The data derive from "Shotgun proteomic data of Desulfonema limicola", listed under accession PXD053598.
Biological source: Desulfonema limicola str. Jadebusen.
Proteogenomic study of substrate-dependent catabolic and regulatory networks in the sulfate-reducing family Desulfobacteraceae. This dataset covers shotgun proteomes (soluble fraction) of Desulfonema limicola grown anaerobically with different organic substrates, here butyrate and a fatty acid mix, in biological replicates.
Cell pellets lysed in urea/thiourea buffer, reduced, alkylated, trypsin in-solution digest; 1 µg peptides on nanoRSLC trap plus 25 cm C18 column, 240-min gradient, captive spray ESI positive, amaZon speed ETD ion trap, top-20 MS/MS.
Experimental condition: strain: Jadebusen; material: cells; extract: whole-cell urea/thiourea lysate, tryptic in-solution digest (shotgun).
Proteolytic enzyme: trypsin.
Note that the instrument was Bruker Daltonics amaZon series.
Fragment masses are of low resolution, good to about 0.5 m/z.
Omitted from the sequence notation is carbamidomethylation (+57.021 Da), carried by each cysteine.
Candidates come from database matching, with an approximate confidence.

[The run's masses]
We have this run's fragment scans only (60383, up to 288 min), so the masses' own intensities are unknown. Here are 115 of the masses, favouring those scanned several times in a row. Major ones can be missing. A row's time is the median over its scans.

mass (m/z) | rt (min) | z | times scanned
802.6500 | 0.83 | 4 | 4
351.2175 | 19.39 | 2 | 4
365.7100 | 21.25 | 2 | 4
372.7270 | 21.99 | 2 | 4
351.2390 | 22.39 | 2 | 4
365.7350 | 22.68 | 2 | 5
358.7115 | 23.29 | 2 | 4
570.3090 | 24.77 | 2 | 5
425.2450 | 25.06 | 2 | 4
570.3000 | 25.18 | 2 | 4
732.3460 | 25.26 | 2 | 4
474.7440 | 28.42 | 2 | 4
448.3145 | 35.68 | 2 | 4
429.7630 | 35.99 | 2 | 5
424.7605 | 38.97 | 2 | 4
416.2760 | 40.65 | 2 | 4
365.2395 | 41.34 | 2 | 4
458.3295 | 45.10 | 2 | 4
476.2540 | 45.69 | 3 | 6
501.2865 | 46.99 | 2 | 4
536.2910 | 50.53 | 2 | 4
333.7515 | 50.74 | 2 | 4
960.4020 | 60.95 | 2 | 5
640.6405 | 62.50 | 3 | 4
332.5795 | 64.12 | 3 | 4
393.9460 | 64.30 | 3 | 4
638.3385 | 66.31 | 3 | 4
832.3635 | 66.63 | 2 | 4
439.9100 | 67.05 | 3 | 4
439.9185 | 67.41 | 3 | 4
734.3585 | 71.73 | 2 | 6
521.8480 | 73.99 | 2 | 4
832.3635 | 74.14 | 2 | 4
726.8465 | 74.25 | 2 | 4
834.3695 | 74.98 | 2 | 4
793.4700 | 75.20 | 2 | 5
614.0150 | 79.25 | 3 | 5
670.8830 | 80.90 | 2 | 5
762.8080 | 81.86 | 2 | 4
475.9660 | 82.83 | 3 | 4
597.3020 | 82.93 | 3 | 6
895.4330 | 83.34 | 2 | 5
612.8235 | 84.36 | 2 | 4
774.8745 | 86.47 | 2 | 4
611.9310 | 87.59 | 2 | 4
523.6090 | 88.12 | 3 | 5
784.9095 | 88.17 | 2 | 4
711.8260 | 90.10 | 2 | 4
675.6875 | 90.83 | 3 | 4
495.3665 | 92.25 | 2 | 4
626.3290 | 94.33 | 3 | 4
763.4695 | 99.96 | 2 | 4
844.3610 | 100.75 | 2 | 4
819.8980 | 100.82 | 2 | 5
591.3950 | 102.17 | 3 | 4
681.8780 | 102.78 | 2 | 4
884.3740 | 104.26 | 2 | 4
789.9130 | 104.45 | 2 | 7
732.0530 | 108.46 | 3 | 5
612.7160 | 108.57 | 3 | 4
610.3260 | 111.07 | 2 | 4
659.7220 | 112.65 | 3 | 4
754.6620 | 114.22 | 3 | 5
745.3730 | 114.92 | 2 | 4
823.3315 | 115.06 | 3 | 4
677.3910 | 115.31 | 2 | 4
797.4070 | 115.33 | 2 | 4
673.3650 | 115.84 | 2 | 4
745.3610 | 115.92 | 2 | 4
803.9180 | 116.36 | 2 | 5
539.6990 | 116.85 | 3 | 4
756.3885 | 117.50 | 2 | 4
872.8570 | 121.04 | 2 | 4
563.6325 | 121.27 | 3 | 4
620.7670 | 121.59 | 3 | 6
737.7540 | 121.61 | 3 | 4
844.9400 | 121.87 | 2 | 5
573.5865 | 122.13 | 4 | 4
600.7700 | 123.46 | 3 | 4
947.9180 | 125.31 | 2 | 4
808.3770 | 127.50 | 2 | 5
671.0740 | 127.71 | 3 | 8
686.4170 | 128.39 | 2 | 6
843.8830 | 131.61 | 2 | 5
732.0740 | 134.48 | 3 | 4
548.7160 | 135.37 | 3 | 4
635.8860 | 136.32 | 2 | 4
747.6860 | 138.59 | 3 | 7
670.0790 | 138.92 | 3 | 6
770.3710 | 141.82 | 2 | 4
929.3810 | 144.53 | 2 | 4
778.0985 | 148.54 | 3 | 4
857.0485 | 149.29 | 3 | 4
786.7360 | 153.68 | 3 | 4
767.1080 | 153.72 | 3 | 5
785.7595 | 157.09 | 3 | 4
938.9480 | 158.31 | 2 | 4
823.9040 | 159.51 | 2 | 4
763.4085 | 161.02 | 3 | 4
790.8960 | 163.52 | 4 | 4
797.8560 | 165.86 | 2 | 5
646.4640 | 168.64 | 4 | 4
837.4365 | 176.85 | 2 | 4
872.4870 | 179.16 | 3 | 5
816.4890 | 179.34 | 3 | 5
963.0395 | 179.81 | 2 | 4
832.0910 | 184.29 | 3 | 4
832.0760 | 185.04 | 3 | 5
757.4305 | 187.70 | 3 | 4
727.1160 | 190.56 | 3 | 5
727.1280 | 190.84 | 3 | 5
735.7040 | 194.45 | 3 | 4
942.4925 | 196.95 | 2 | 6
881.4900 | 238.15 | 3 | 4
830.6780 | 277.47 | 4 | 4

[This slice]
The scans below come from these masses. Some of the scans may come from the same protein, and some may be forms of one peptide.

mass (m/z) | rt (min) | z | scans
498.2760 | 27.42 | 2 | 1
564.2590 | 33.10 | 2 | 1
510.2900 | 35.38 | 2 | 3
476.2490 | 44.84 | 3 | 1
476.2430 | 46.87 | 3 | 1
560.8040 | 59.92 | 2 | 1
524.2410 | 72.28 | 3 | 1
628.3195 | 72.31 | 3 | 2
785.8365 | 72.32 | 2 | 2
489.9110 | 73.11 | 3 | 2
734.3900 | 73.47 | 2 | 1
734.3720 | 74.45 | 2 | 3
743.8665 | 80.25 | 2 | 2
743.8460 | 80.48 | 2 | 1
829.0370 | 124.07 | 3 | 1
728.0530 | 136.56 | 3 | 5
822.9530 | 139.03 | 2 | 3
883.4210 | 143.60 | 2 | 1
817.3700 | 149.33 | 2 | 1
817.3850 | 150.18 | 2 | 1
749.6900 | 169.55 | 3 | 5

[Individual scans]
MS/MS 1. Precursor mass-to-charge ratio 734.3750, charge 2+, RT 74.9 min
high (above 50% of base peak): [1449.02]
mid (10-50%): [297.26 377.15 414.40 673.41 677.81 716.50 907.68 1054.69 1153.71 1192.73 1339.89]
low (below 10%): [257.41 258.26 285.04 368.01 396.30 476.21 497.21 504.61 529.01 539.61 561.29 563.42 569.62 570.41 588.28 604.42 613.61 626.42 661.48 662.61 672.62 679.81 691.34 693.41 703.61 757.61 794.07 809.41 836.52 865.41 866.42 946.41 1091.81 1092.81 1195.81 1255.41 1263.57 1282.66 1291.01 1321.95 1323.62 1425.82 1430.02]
Matched peaks: 377.15 y3+ | 604.42 y5+ | 907.68 y8+ | 1054.69 y9+ | 1153.71 y10+ | 1282.66 y11+ | 1339.89 y12+ | 414.40 b4+ | 561.29 b5+ | 1091.81 b10+ | 1192.73 b11+ | 258.26 y2-H2O+ | 297.26 b3-H2O+ | 396.30 b4-H2O+ | 716.50 b7-NH3+ | 661.48 b12++ or y12-H2O++
Rank 1: KGEVFATMQVTEK
Certainty: 99%
Lower-ranked matches: n/a
From: sulfate adenylyltransferase (sat, A0A975BEK4)

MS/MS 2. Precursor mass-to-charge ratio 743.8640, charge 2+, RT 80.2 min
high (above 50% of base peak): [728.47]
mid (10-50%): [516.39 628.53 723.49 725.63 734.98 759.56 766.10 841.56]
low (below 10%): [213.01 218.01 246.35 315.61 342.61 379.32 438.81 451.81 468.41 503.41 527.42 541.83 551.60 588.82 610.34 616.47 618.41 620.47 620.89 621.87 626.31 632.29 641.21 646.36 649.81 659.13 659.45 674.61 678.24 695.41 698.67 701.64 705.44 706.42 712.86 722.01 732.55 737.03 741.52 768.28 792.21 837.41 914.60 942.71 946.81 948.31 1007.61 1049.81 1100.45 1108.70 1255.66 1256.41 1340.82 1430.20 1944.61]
Matched peaks: 379.32 y3+ | 516.39 y4+ | 728.47 y6+ | 841.56 y7+ | 942.71 y8+ | 659.13 y12++ | 646.36 b7+ | 759.56 b8+ | 1108.70 b11+ | 1255.66 b12+ | 706.42 y13-H2O++ | 527.42 b6-H2O+ | 741.52 b8-H2O+ | 618.41 a7+ | 628.53 b12++ or b7-H2O+ | 734.98 precursor-H2O++
Rank 1: GLSEGTTIPDHFGR
Certainty: 99%
Lower-ranked matches: n/a
From: sulfate adenylyltransferase (sat, A0A975BEK4)

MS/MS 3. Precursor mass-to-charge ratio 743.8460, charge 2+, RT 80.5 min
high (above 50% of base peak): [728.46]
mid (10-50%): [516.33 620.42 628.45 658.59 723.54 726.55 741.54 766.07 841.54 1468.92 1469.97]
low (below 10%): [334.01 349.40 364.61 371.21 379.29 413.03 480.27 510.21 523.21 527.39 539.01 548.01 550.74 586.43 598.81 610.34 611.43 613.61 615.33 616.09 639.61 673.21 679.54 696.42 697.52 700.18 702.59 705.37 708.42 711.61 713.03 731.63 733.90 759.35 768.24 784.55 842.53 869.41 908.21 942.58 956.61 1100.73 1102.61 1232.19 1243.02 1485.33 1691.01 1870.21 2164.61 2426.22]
The same precursor as scan 2 and at about the same time. Shared peaks include scan 2's b8+, y3+, y4+, y6+, y7+ and y8+.
Matched peaks: 379.29 y3+ | 516.33 y4+ | 728.46 y6+ | 841.54 y7+ | 942.58 y8+ | 1100.73 y10+ | 615.33 y11++ | 759.35 b8+ | 527.39 b6-H2O+ | 741.54 b8-H2O+ | 628.45 b7-H2O+ or b12++ | 842.53 y7+ M+1
Rank 1: GLSEGTTIPDHFGR
Certainty: 99%
Lower-ranked matches: n/a
From: sulfate adenylyltransferase (sat, A0A975BEK4)

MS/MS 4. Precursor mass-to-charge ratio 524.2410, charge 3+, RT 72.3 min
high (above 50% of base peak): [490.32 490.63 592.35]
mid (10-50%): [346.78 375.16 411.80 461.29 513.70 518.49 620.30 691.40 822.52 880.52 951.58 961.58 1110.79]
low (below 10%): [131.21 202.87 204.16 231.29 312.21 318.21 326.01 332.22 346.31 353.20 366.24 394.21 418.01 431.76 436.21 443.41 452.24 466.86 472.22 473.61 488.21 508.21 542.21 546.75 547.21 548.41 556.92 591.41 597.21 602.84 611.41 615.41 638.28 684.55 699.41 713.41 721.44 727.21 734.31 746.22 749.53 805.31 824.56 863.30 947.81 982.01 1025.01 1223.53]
Matched peaks: 204.16 y2+ | 332.22 y3+ | 461.29 y4+ | 592.35 y5+ | 691.40 y6+ | 346.31 y6++ | 822.52 y7+ | 411.80 y7++ | 749.53 b7+ | 375.16 b7++ | 880.52 b8+ | 490.32 b9++ | 1110.79 b10+ | 620.30 b11++ | 684.55 b12++ | 443.41 y4-H2O+ | 466.86 y8-H2O++ | 366.24 b7-H2O++ | 961.58 b9-H2O+ | 611.41 b11-H2O++ | 951.58 a9+ | 518.49 precursor-H2O+++
Rank 1: DDHPGVQMVMEQGK
Certainty: 99%
Lower-ranked matches: n/a
From: sulfate adenylyltransferase (sat, A0A975BEK4)

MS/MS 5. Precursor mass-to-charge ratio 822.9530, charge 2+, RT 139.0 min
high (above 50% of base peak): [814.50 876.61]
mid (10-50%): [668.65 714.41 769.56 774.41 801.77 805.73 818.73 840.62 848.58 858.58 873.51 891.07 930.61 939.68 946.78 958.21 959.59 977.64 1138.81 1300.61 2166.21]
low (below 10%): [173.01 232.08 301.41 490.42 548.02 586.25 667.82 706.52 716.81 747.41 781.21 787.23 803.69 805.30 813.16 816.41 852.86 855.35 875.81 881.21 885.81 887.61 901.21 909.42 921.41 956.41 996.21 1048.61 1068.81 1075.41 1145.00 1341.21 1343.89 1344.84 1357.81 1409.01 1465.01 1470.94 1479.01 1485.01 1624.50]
Matched peaks: 668.65 y6+ | 769.56 y7+ | 840.62 y8+ | 939.68 y9+ | 706.52 b6+ | 805.73 b7+ | 876.61 b8+ | 977.64 b9+ | 1357.81 b13+ | 1470.94 b14+ | 858.58 b8-H2O+ | 959.59 b9-H2O+ | 848.58 a8+
Rank 1: ALQTEYVATPLGIIR
Certainty: 98%
Lower-ranked matches: n/a
From: Amino acid ABC transporter, substrate-binding protein (dnl_54780, A0A975GIZ1)

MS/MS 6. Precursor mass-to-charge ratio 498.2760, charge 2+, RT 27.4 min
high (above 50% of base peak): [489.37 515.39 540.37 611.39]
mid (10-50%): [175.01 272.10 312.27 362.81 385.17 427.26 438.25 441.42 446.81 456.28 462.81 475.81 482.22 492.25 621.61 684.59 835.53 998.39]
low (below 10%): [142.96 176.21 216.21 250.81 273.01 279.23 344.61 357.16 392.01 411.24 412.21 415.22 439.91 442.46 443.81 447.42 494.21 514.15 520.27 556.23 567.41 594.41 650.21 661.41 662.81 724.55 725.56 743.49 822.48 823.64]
Matched peaks: 175.01 y1+ | 312.27 y2+ | 441.42 y3+ | 540.37 y4+ | 611.39 y5+ | 724.55 y6+ | 362.81 y6++ | 427.26 y7++ | 462.81 y8++ | 142.96 b2+ | 272.10 b3+ | 385.17 b4+ | 456.28 b5+ | 684.59 b7+ | 594.41 y5-NH3+ | 438.25 b5-H2O+ | 489.37 precursor-H2O++ | 442.46 y3+ M+1
Rank 1: AAELAVEHR
Certainty: 99%
Lower-ranked matches: n/a
From: Amino acid ABC transporter, substrate-binding protein (dnl_54780, A0A975GIZ1)

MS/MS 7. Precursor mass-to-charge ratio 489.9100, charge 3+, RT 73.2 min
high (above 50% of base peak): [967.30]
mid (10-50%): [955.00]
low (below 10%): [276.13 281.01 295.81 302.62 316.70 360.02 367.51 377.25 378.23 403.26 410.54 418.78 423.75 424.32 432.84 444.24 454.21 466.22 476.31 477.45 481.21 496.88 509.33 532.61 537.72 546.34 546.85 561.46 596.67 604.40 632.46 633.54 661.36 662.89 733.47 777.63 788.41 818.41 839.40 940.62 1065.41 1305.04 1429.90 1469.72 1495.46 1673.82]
Matched peaks: 377.25 y3+ | 476.31 y4+ | 604.40 y5+ | 302.62 y5++ | 418.78 y7++ | 632.46 b6+ | 733.47 b7+ | 367.51 b7++ | 432.84 b8++ | 546.34 b10++ | 596.67 b11++ | 423.75 b8-H2O++ | 633.54 b6+ M+1
Rank 1: KGEVFATMQVTEK
Certainty: 99%
Lower-ranked matches: n/a
From: sulfate adenylyltransferase (sat, A0A975BEK4)

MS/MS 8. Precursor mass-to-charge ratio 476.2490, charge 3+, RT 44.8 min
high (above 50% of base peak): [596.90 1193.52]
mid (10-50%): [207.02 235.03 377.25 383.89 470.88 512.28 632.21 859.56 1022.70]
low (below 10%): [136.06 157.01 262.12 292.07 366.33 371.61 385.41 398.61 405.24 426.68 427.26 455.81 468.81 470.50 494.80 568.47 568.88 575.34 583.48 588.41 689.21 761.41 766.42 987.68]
Matched peaks: 262.12 y2+ | 575.34 y5+ | 366.33 y6++ | 859.56 y7+ | 1022.70 y8+ | 596.90 y10++ | 632.21 y11++ | 235.03 b2+ | 405.24 b4+ | 583.48 b10++ | 207.02 a2+ | 377.25 a4+ | 470.50 precursor-H2O+++
Rank 1: YAGIYQRPSESR
Certainty: 99%
Lower-ranked matches: n/a
From: sulfate adenylyltransferase (sat, A0A975BEK4)

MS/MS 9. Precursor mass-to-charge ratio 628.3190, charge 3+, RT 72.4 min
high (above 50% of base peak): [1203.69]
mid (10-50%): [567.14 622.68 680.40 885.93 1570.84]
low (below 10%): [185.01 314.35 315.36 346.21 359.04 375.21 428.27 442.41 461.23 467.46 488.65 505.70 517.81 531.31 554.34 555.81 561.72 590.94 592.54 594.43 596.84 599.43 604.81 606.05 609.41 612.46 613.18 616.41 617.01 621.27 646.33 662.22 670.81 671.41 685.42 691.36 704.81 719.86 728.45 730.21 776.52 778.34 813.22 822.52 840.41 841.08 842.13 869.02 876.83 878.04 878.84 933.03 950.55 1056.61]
Against scan 4, this peptide measures about 312.23 Da heavier. Recurring here: that scan's y6+, y6++ and y7+. Shifted by that mass, divided by the ion's charge: that scan's b7++ to 531.31 (b10++ here), b9++ to 646.33 (b12++ here), b11++ to 776.52 (b14++ here), b12++ to 840.41 (b15++ here).
Matched peaks: 691.36 y6+ | 346.21 y6++ | 822.52 y7+ | 950.55 y8+ | 1203.69 y11+ | 670.81 y12++ | 728.45 y13++ | 1570.84 y14+ | 567.14 y15+++ | 428.27 b4+ | 680.40 b6+ | 531.31 b10++ | 596.84 b11++ | 646.33 b12++ | 776.52 b14++ | 840.41 b15++ | 314.35 y3-H2O+ | 622.68 precursor-H2O+++
Rank 1: IAKDDHPGVQMVMEQGK
Certainty: 99%
Lower-ranked matches: n/a
From: sulfate adenylyltransferase (sat, A0A975BEK4)

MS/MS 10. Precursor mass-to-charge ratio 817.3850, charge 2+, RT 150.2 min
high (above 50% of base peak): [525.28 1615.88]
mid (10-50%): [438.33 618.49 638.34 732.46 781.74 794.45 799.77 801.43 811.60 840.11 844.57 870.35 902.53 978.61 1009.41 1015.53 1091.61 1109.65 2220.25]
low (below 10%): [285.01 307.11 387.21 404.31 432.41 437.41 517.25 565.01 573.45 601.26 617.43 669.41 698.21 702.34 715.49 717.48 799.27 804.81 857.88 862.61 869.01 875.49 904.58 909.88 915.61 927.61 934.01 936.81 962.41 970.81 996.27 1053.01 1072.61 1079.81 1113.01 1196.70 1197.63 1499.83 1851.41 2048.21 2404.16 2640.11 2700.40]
Matched peaks: 307.11 y2+ | 438.33 y3+ | 525.28 y4+ | 638.34 y5+ | 801.43 y6+ | 902.53 y7+ | 432.41 b4+ | 618.49 b5+ | 732.46 b6+ | 1109.65 b9+ | 1196.70 b10+ | 601.26 b5-NH3+ | 715.49 b6-NH3+ | 978.61 b8-H2O+ | 1091.61 b9-H2O+ | 404.31 a4+
Rank 1: GINFWNTYISMCK
Certainty: 99%
Lower-ranked matches: n/a
From: Uncharacterized protein (dnl_24960, A0A975GGF0)

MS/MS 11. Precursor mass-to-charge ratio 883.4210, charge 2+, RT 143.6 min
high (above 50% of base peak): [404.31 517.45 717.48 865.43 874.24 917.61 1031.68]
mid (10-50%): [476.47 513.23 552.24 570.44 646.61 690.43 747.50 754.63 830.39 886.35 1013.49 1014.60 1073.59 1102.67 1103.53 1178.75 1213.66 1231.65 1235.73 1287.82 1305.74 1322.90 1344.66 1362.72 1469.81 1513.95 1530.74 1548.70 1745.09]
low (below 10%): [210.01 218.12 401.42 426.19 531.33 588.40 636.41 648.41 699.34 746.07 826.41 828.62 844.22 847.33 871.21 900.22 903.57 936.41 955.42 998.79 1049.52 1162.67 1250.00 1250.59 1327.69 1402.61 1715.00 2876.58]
Matched peaks: 218.12 y2+ | 404.31 y3+ | 517.45 y4+ | 646.61 y5+ | 717.48 y6+ | 830.39 y7+ | 917.61 y8+ | 1031.68 y9+ | 1178.75 y10+ | 1235.73 y11+ | 1322.90 y12+ | 531.33 b5+ | 588.40 b6+ | 936.41 b9+ | 1049.52 b10+ | 1362.72 b13+ | 1548.70 b14+ | 699.34 y6-H2O+ | 1014.60 y9-NH3+ | 1305.74 y12-NH3+ | 746.07 y14-H2O++ | 426.19 b4-H2O+ | 513.23 b5-H2O+ | 570.44 b6-H2O+ | 1102.67 b11-H2O+ | 1231.65 b12-H2O+ | 1344.66 b13-H2O+ | 1530.74 b14-H2O+ | 874.24 precursor-H2O++
Rank 1: EQADSGFNSIAEIWAK
Certainty: 99%
Lower-ranked matches: n/a
From: Uncharacterized protein (dnl_24960, A0A975GGF0)

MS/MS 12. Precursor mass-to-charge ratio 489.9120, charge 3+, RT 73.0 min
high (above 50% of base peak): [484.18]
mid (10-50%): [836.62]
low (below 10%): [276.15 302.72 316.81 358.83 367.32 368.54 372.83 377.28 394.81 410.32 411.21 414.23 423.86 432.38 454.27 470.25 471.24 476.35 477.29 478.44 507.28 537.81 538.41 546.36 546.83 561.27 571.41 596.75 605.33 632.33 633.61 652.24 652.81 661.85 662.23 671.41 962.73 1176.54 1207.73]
Same precursor as scan 7 and at about the same time. The peaks in common include that scan's b6+, b7++, b10++, b11++, y3+ and y4+.
Matched peaks: 276.15 y2+ | 377.28 y3+ | 476.35 y4+ | 836.62 y7+ | 414.23 b4+ | 632.33 b6+ | 367.32 b7++ | 546.36 b10++ | 596.75 b11++ | 423.86 b8-H2O++ | 484.18 precursor-H2O+++
Rank 1: KGEVFATMQVTEK
Certainty: 99%
Lower-ranked matches: n/a
From: sulfate adenylyltransferase (sat, A0A975BEK4)

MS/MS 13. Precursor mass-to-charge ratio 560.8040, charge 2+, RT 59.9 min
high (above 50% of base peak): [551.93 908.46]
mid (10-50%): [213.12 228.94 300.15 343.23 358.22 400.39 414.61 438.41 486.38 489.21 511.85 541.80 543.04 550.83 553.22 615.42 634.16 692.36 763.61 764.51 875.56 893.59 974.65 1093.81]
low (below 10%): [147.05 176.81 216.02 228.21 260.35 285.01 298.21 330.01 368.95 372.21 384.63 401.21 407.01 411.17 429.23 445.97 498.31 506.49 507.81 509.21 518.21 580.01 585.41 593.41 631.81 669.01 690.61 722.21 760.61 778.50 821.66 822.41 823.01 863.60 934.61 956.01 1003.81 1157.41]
Matched peaks: 147.05 y1+ | 343.23 y3+ | 506.49 y4+ | 692.36 y6+ | 908.46 y8+ | 213.12 b2+ | 300.15 b3+ | 429.23 b4+ | 486.38 b5+ | 615.42 b6+ | 778.50 b7+ | 875.56 b8+ | 974.65 b9+ | 228.21 y2-H2O+ | 489.21 y4-NH3+ | 445.97 y8-H2O++ | 551.93 precursor-H2O++
Rank 1: VLSEGEYPVK
Certainty: 99%
Lower-ranked matches: n/a
From: sulfate adenylyltransferase (sat, A0A975BEK4)

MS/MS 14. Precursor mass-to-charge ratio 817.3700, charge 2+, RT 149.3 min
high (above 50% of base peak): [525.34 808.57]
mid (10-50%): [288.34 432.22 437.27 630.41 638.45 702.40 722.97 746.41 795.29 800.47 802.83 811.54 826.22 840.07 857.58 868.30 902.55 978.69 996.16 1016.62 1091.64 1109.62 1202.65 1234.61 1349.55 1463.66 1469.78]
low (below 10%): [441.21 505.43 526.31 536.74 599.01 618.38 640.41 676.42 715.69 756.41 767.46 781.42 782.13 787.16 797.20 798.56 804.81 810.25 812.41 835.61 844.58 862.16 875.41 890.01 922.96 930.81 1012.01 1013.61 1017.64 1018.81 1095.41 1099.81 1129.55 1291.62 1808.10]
The same precursor as scan 10. The peaks in common include that scan's b4+, b5+, b9+, y4+, y5+ and y7+.
Matched peaks: 525.34 y4+ | 638.45 y5+ | 902.55 y7+ | 1016.62 y8+ | 1202.65 y9+ | 1463.66 y11+ | 432.22 b4+ | 618.38 b5+ | 1109.62 b9+ | 978.69 b8-H2O+ | 1091.64 b9-H2O+ | 1469.78 b12-H2O+ | 808.57 precursor-H2O++ | 526.31 y4+ M+1 | 1017.64 y8+ M+1
Rank 1: GINFWNTYISMCK
Certainty: 99%
Lower-ranked matches: n/a
From: Uncharacterized protein (dnl_24960, A0A975GGF0)

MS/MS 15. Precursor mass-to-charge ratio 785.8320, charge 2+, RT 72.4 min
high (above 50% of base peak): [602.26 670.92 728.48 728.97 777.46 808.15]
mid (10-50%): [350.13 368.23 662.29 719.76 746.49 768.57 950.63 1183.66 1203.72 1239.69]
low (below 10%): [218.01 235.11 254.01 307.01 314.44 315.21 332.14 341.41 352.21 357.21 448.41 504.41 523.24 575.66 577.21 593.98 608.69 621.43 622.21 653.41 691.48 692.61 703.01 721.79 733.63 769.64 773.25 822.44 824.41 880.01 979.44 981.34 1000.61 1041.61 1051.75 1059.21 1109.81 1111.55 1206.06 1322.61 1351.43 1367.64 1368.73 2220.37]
Same neutral mass as scan 4, at another charge and at about the same time. The peaks in common include that scan's y3+, y6+ and y7+.
Matched peaks: 332.14 y3+ | 691.48 y6+ | 822.44 y7+ | 950.63 y8+ | 1203.72 y11+ | 602.26 y11++ | 670.92 y12++ | 728.48 y13++ | 368.23 b3+ | 621.43 b6+ | 979.44 b9+ | 1239.69 b11+ | 1367.64 b12+ | 314.44 y3-H2O+ | 1322.61 y12-H2O+ | 719.76 y13-H2O++ | 350.13 b3-H2O+ | 504.41 b5-H2O+ | 662.29 y12-H2O++ or y12-NH3++
Rank 1: DDHPGVQMVMEQGK
Certainty: 99%
Lower-ranked matches: n/a
From: sulfate adenylyltransferase (sat, A0A975BEK4)

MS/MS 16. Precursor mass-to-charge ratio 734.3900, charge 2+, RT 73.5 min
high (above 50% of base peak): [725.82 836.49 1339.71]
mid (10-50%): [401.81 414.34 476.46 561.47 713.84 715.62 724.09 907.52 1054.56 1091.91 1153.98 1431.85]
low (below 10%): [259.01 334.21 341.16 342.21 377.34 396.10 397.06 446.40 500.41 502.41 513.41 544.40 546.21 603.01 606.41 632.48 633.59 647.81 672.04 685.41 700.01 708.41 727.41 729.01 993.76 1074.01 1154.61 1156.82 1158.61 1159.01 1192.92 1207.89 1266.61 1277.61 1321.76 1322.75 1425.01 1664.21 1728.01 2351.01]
The same precursor as scan 1. Recurring here: that scan's b5+, b10+, b11+, y3+, y8+, y9+, y10+ and y12+.
Matched peaks: 377.34 y3+ | 476.46 y4+ | 836.49 y7+ | 907.52 y8+ | 1054.56 y9+ | 1153.98 y10+ | 1339.71 y12+ | 414.34 b4+ | 561.47 b5+ | 632.48 b6+ | 1091.91 b10+ | 1192.92 b11+ | 1321.76 b12+ | 396.10 b4-H2O+ | 397.06 b4-NH3+ | 544.40 b5-NH3+ | 715.62 b7-H2O+ | 725.82 precursor-H2O++ | 1322.75 b12+ M+1
Rank 1: KGEVFATMQVTEK
Certainty: 99%
Lower-ranked matches: n/a
From: sulfate adenylyltransferase (sat, A0A975BEK4)

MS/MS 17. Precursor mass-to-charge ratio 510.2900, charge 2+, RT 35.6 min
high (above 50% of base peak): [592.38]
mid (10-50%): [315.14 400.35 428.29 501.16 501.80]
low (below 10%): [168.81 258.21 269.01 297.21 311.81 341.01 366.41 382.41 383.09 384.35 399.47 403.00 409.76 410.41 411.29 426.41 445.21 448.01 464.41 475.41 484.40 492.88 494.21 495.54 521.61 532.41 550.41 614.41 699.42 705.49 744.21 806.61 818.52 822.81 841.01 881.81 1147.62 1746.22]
Matched peaks: 592.38 y6+ | 705.49 y7+ | 315.14 b3+ | 428.29 b4+ | 297.21 b3-H2O+ | 410.41 b4-H2O+ | 400.35 a4+ | 501.16 precursor-H2O++
Rank 1: SNLIPPHGGK
Certainty: 90%
Lower-ranked matches: n/a
From: sulfate adenylyltransferase (sat, A0A975BEK4)

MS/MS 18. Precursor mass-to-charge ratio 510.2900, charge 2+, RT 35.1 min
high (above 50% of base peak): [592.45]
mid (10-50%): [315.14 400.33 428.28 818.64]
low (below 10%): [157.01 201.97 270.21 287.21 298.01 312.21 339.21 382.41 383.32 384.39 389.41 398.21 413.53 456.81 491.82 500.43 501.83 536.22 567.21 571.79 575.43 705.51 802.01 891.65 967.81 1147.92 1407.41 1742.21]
The same precursor as scan 17. Shared peaks include that scan's b3+, b4+, y6+ and y7+.
Matched peaks: 398.21 y4+ | 592.45 y6+ | 705.51 y7+ | 818.64 y8+ | 201.97 b2+ | 315.14 b3+ | 428.28 b4+ | 287.21 a3+ | 400.33 a4+
Rank 1: SNLIPPHGGK
Certainty: 90%
Lower-ranked matches: n/a
From: sulfate adenylyltransferase (sat, A0A975BEK4)

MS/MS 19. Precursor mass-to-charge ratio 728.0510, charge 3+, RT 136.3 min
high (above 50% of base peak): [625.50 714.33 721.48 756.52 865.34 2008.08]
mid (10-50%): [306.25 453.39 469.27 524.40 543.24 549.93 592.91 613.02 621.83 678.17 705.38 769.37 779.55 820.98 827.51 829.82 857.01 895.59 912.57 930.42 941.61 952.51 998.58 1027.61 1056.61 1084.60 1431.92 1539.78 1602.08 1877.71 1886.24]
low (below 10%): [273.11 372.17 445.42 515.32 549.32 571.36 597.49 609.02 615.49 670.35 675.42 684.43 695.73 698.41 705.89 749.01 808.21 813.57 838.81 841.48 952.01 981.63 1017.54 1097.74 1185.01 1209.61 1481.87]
Matched peaks: 912.57 y7+ | 1097.74 y9+ | 549.32 y9++ | 1431.92 y12+ | 829.82 y14++ | 1084.60 b10+ | 543.24 b10++ | 571.36 b11++ | 838.81 b15++ | 952.51 b17-H2O++ | 895.59 y7-NH3+ or b16++
Rank 1: LAQPLVKNGYGQYLMNMIK picked at isotope +1
Certainty: 98%
Lower-ranked matches: n/a
From: Glucose-1-phosphate thymidylyltransferase (rmlA, A0A975BCQ2)

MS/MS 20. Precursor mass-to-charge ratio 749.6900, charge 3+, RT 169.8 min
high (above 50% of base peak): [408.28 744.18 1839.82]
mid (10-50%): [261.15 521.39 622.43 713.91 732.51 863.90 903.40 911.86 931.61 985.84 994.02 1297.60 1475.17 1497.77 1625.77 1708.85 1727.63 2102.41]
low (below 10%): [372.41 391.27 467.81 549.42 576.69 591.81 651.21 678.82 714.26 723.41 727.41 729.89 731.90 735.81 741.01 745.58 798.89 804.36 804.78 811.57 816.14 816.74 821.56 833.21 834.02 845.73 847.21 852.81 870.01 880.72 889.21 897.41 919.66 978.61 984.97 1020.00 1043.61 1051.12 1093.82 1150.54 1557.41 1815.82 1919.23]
Matched peaks: 261.15 y2+ | 408.28 y3+ | 521.39 y4+ | 622.43 y5+ | 821.56 y7+ | 549.42 y9++ | 1150.54 b11+ | 1297.60 b12+ | 713.91 b13++ | 1497.77 b14+ | 1625.77 b15+ | 863.90 b16++ | 1839.82 b17+ | 994.02 b18++ | 1051.12 b19++ | 391.27 y3-NH3+ | 732.51 y6-H2O+ | 1708.85 b16-H2O+ | 984.97 b18-H2O++ | 911.86 b17-H2O++ or b17-NH3++
Rank 1: DHAGVGDFYGMFEAQTIFNK
Certainty: 99%
Lower-ranked matches: n/a
From: sulfate adenylyltransferase (sat, A0A975BEK4)

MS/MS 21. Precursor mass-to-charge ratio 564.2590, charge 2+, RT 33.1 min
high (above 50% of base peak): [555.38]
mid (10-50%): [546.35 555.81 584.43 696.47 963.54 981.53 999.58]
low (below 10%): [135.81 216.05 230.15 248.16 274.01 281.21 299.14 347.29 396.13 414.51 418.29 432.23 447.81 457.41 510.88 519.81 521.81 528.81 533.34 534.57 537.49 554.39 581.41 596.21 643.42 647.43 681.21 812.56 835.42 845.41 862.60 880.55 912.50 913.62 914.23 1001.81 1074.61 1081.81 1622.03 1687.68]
Matched peaks: 248.16 y2+ | 347.29 y3+ | 418.29 y4+ | 533.34 y5+ | 696.47 y6+ | 999.58 y9+ | 432.23 b5+ | 981.53 b10+ | 447.81 y8-H2O++ | 519.81 y10-H2O++ | 299.14 b4-H2O+ | 963.54 b10-H2O+ | 555.38 precursor-H2O++
Rank 1: AGSTDYDAVTK
Certainty: 99%
Lower-ranked matches: n/a
From: Amino acid ABC transporter, substrate-binding protein (dnl_54780, A0A975GIZ1)

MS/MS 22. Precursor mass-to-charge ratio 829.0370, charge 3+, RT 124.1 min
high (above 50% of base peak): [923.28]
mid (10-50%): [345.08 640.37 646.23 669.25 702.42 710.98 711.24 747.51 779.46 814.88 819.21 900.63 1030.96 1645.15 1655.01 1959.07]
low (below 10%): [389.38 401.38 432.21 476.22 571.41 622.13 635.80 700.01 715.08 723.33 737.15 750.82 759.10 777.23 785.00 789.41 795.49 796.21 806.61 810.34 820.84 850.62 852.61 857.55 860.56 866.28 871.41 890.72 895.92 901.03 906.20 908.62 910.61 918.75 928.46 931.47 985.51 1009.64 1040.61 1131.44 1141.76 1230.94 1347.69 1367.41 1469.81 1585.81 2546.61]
Matched peaks: 389.38 y3+ | 476.22 y4+ | 669.25 y12++ | 750.82 y13++ | 779.46 y14++ | 814.88 y15++ | 923.28 y17++ | 1959.07 y18+ | 1030.96 y19++ | 640.37 b5+ | 857.55 b7+ | 928.46 b8+ | 985.51 b9+ | 785.00 b14++ | 900.63 y8-NH3+ or a8+
Rank 1: YDFTLGCAGYPEGHIQAESLEK
Certainty: 90%
Lower-ranked matches: n/a
From: Methylenetetrahydrofolate reductase (metF, A0A975GJ03)

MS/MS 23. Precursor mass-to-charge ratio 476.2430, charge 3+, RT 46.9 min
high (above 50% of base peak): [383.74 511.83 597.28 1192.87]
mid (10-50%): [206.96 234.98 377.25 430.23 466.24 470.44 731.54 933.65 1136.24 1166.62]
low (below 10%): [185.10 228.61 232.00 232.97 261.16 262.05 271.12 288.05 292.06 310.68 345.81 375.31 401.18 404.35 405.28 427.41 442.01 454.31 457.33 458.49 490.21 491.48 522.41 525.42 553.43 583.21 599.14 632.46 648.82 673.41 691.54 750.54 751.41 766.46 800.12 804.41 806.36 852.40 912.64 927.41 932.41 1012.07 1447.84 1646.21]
Same precursor as scan 8, but 2 min later. Recurring here: scan 8's b2+, b4+, b10++, y2+, y10++ and y11++.
Matched peaks: 262.05 y2+ | 288.05 y5++ | 731.54 y6+ | 430.23 y7++ | 511.83 y8++ | 1192.87 y10+ | 597.28 y10++ | 632.46 y11++ | 234.98 b2+ | 292.06 b3+ | 405.28 b4+ | 852.40 b7+ | 583.21 b10++ | 932.41 b8-NH3+ | 466.24 b8-H2O++ | 206.96 a2+ | 377.25 a4+ | 470.44 precursor-H2O+++
Rank 1: YAGIYQRPSESR
Certainty: 99%
Lower-ranked matches: n/a
From: sulfate adenylyltransferase (sat, A0A975BEK4)

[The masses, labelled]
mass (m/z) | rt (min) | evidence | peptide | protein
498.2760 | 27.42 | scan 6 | AAELAVEHR | Amino acid ABC transporter, substrate-binding protein (A0A975GIZ1)
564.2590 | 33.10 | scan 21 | AGSTDYDAVTK | Amino acid ABC transporter, substrate-binding protein (A0A975GIZ1)
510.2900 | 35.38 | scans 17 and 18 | SNLIPPHGGK | sat
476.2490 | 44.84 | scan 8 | YAGIYQRPSESR | sat
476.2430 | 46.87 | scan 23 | YAGIYQRPSESR | sat
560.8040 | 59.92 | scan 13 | VLSEGEYPVK | sat
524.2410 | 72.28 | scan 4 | DDHPGVQMVMEQGK | sat
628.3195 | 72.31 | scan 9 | IAKDDHPGVQMVMEQGK | sat
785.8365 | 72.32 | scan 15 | DDHPGVQMVMEQGK | sat
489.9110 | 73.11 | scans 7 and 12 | KGEVFATMQVTEK | sat
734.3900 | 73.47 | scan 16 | KGEVFATMQVTEK | sat
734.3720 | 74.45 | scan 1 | KGEVFATMQVTEK | sat
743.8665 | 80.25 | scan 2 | GLSEGTTIPDHFGR | sat
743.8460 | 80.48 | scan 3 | GLSEGTTIPDHFGR | sat
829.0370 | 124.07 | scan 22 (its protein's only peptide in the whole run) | YDFTLGCAGYPEGHIQAESLEK | metF (rests on one peptide)
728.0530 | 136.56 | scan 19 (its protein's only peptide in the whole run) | LAQPLVKNGYGQYLMNMIK picked at isotope +1 | rmlA (rests on one peptide)
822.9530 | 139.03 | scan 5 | ALQTEYVATPLGIIR | Amino acid ABC transporter, substrate-binding protein (A0A975GIZ1)
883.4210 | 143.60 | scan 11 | EQADSGFNSIAEIWAK | Uncharacterized protein (A0A975GGF0)
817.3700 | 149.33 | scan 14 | GINFWNTYISMCK | Uncharacterized protein (A0A975GGF0)
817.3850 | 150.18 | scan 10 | GINFWNTYISMCK | Uncharacterized protein (A0A975GGF0)
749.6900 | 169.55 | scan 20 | DHAGVGDFYGMFEAQTIFNK | sat

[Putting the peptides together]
- Scans 1, 2, 3, 4, 7, 8, 9, 12, 13, 15, 16, 17, 18, 20 and 23: 8 peptides of sulfate adenylyltransferase (sat, A0A975BEK4). These scans cover residues 2-11, 105-117, 147-163, 172-193, 304-323 and 377-390 of its 418 residues.
- Scans 5, 6 and 21: 3 peptides of Amino acid ABC transporter, substrate-binding protein (dnl_54780, A0A975GIZ1). These scans cover residues 56-64 and 328-353 of its 379 residues.
- Scans 10, 11 and 14: 2 peptides of Uncharacterized protein (dnl_24960, A0A975GGF0). These scans cover residues 25-40 and 76-88 of its 152 residues.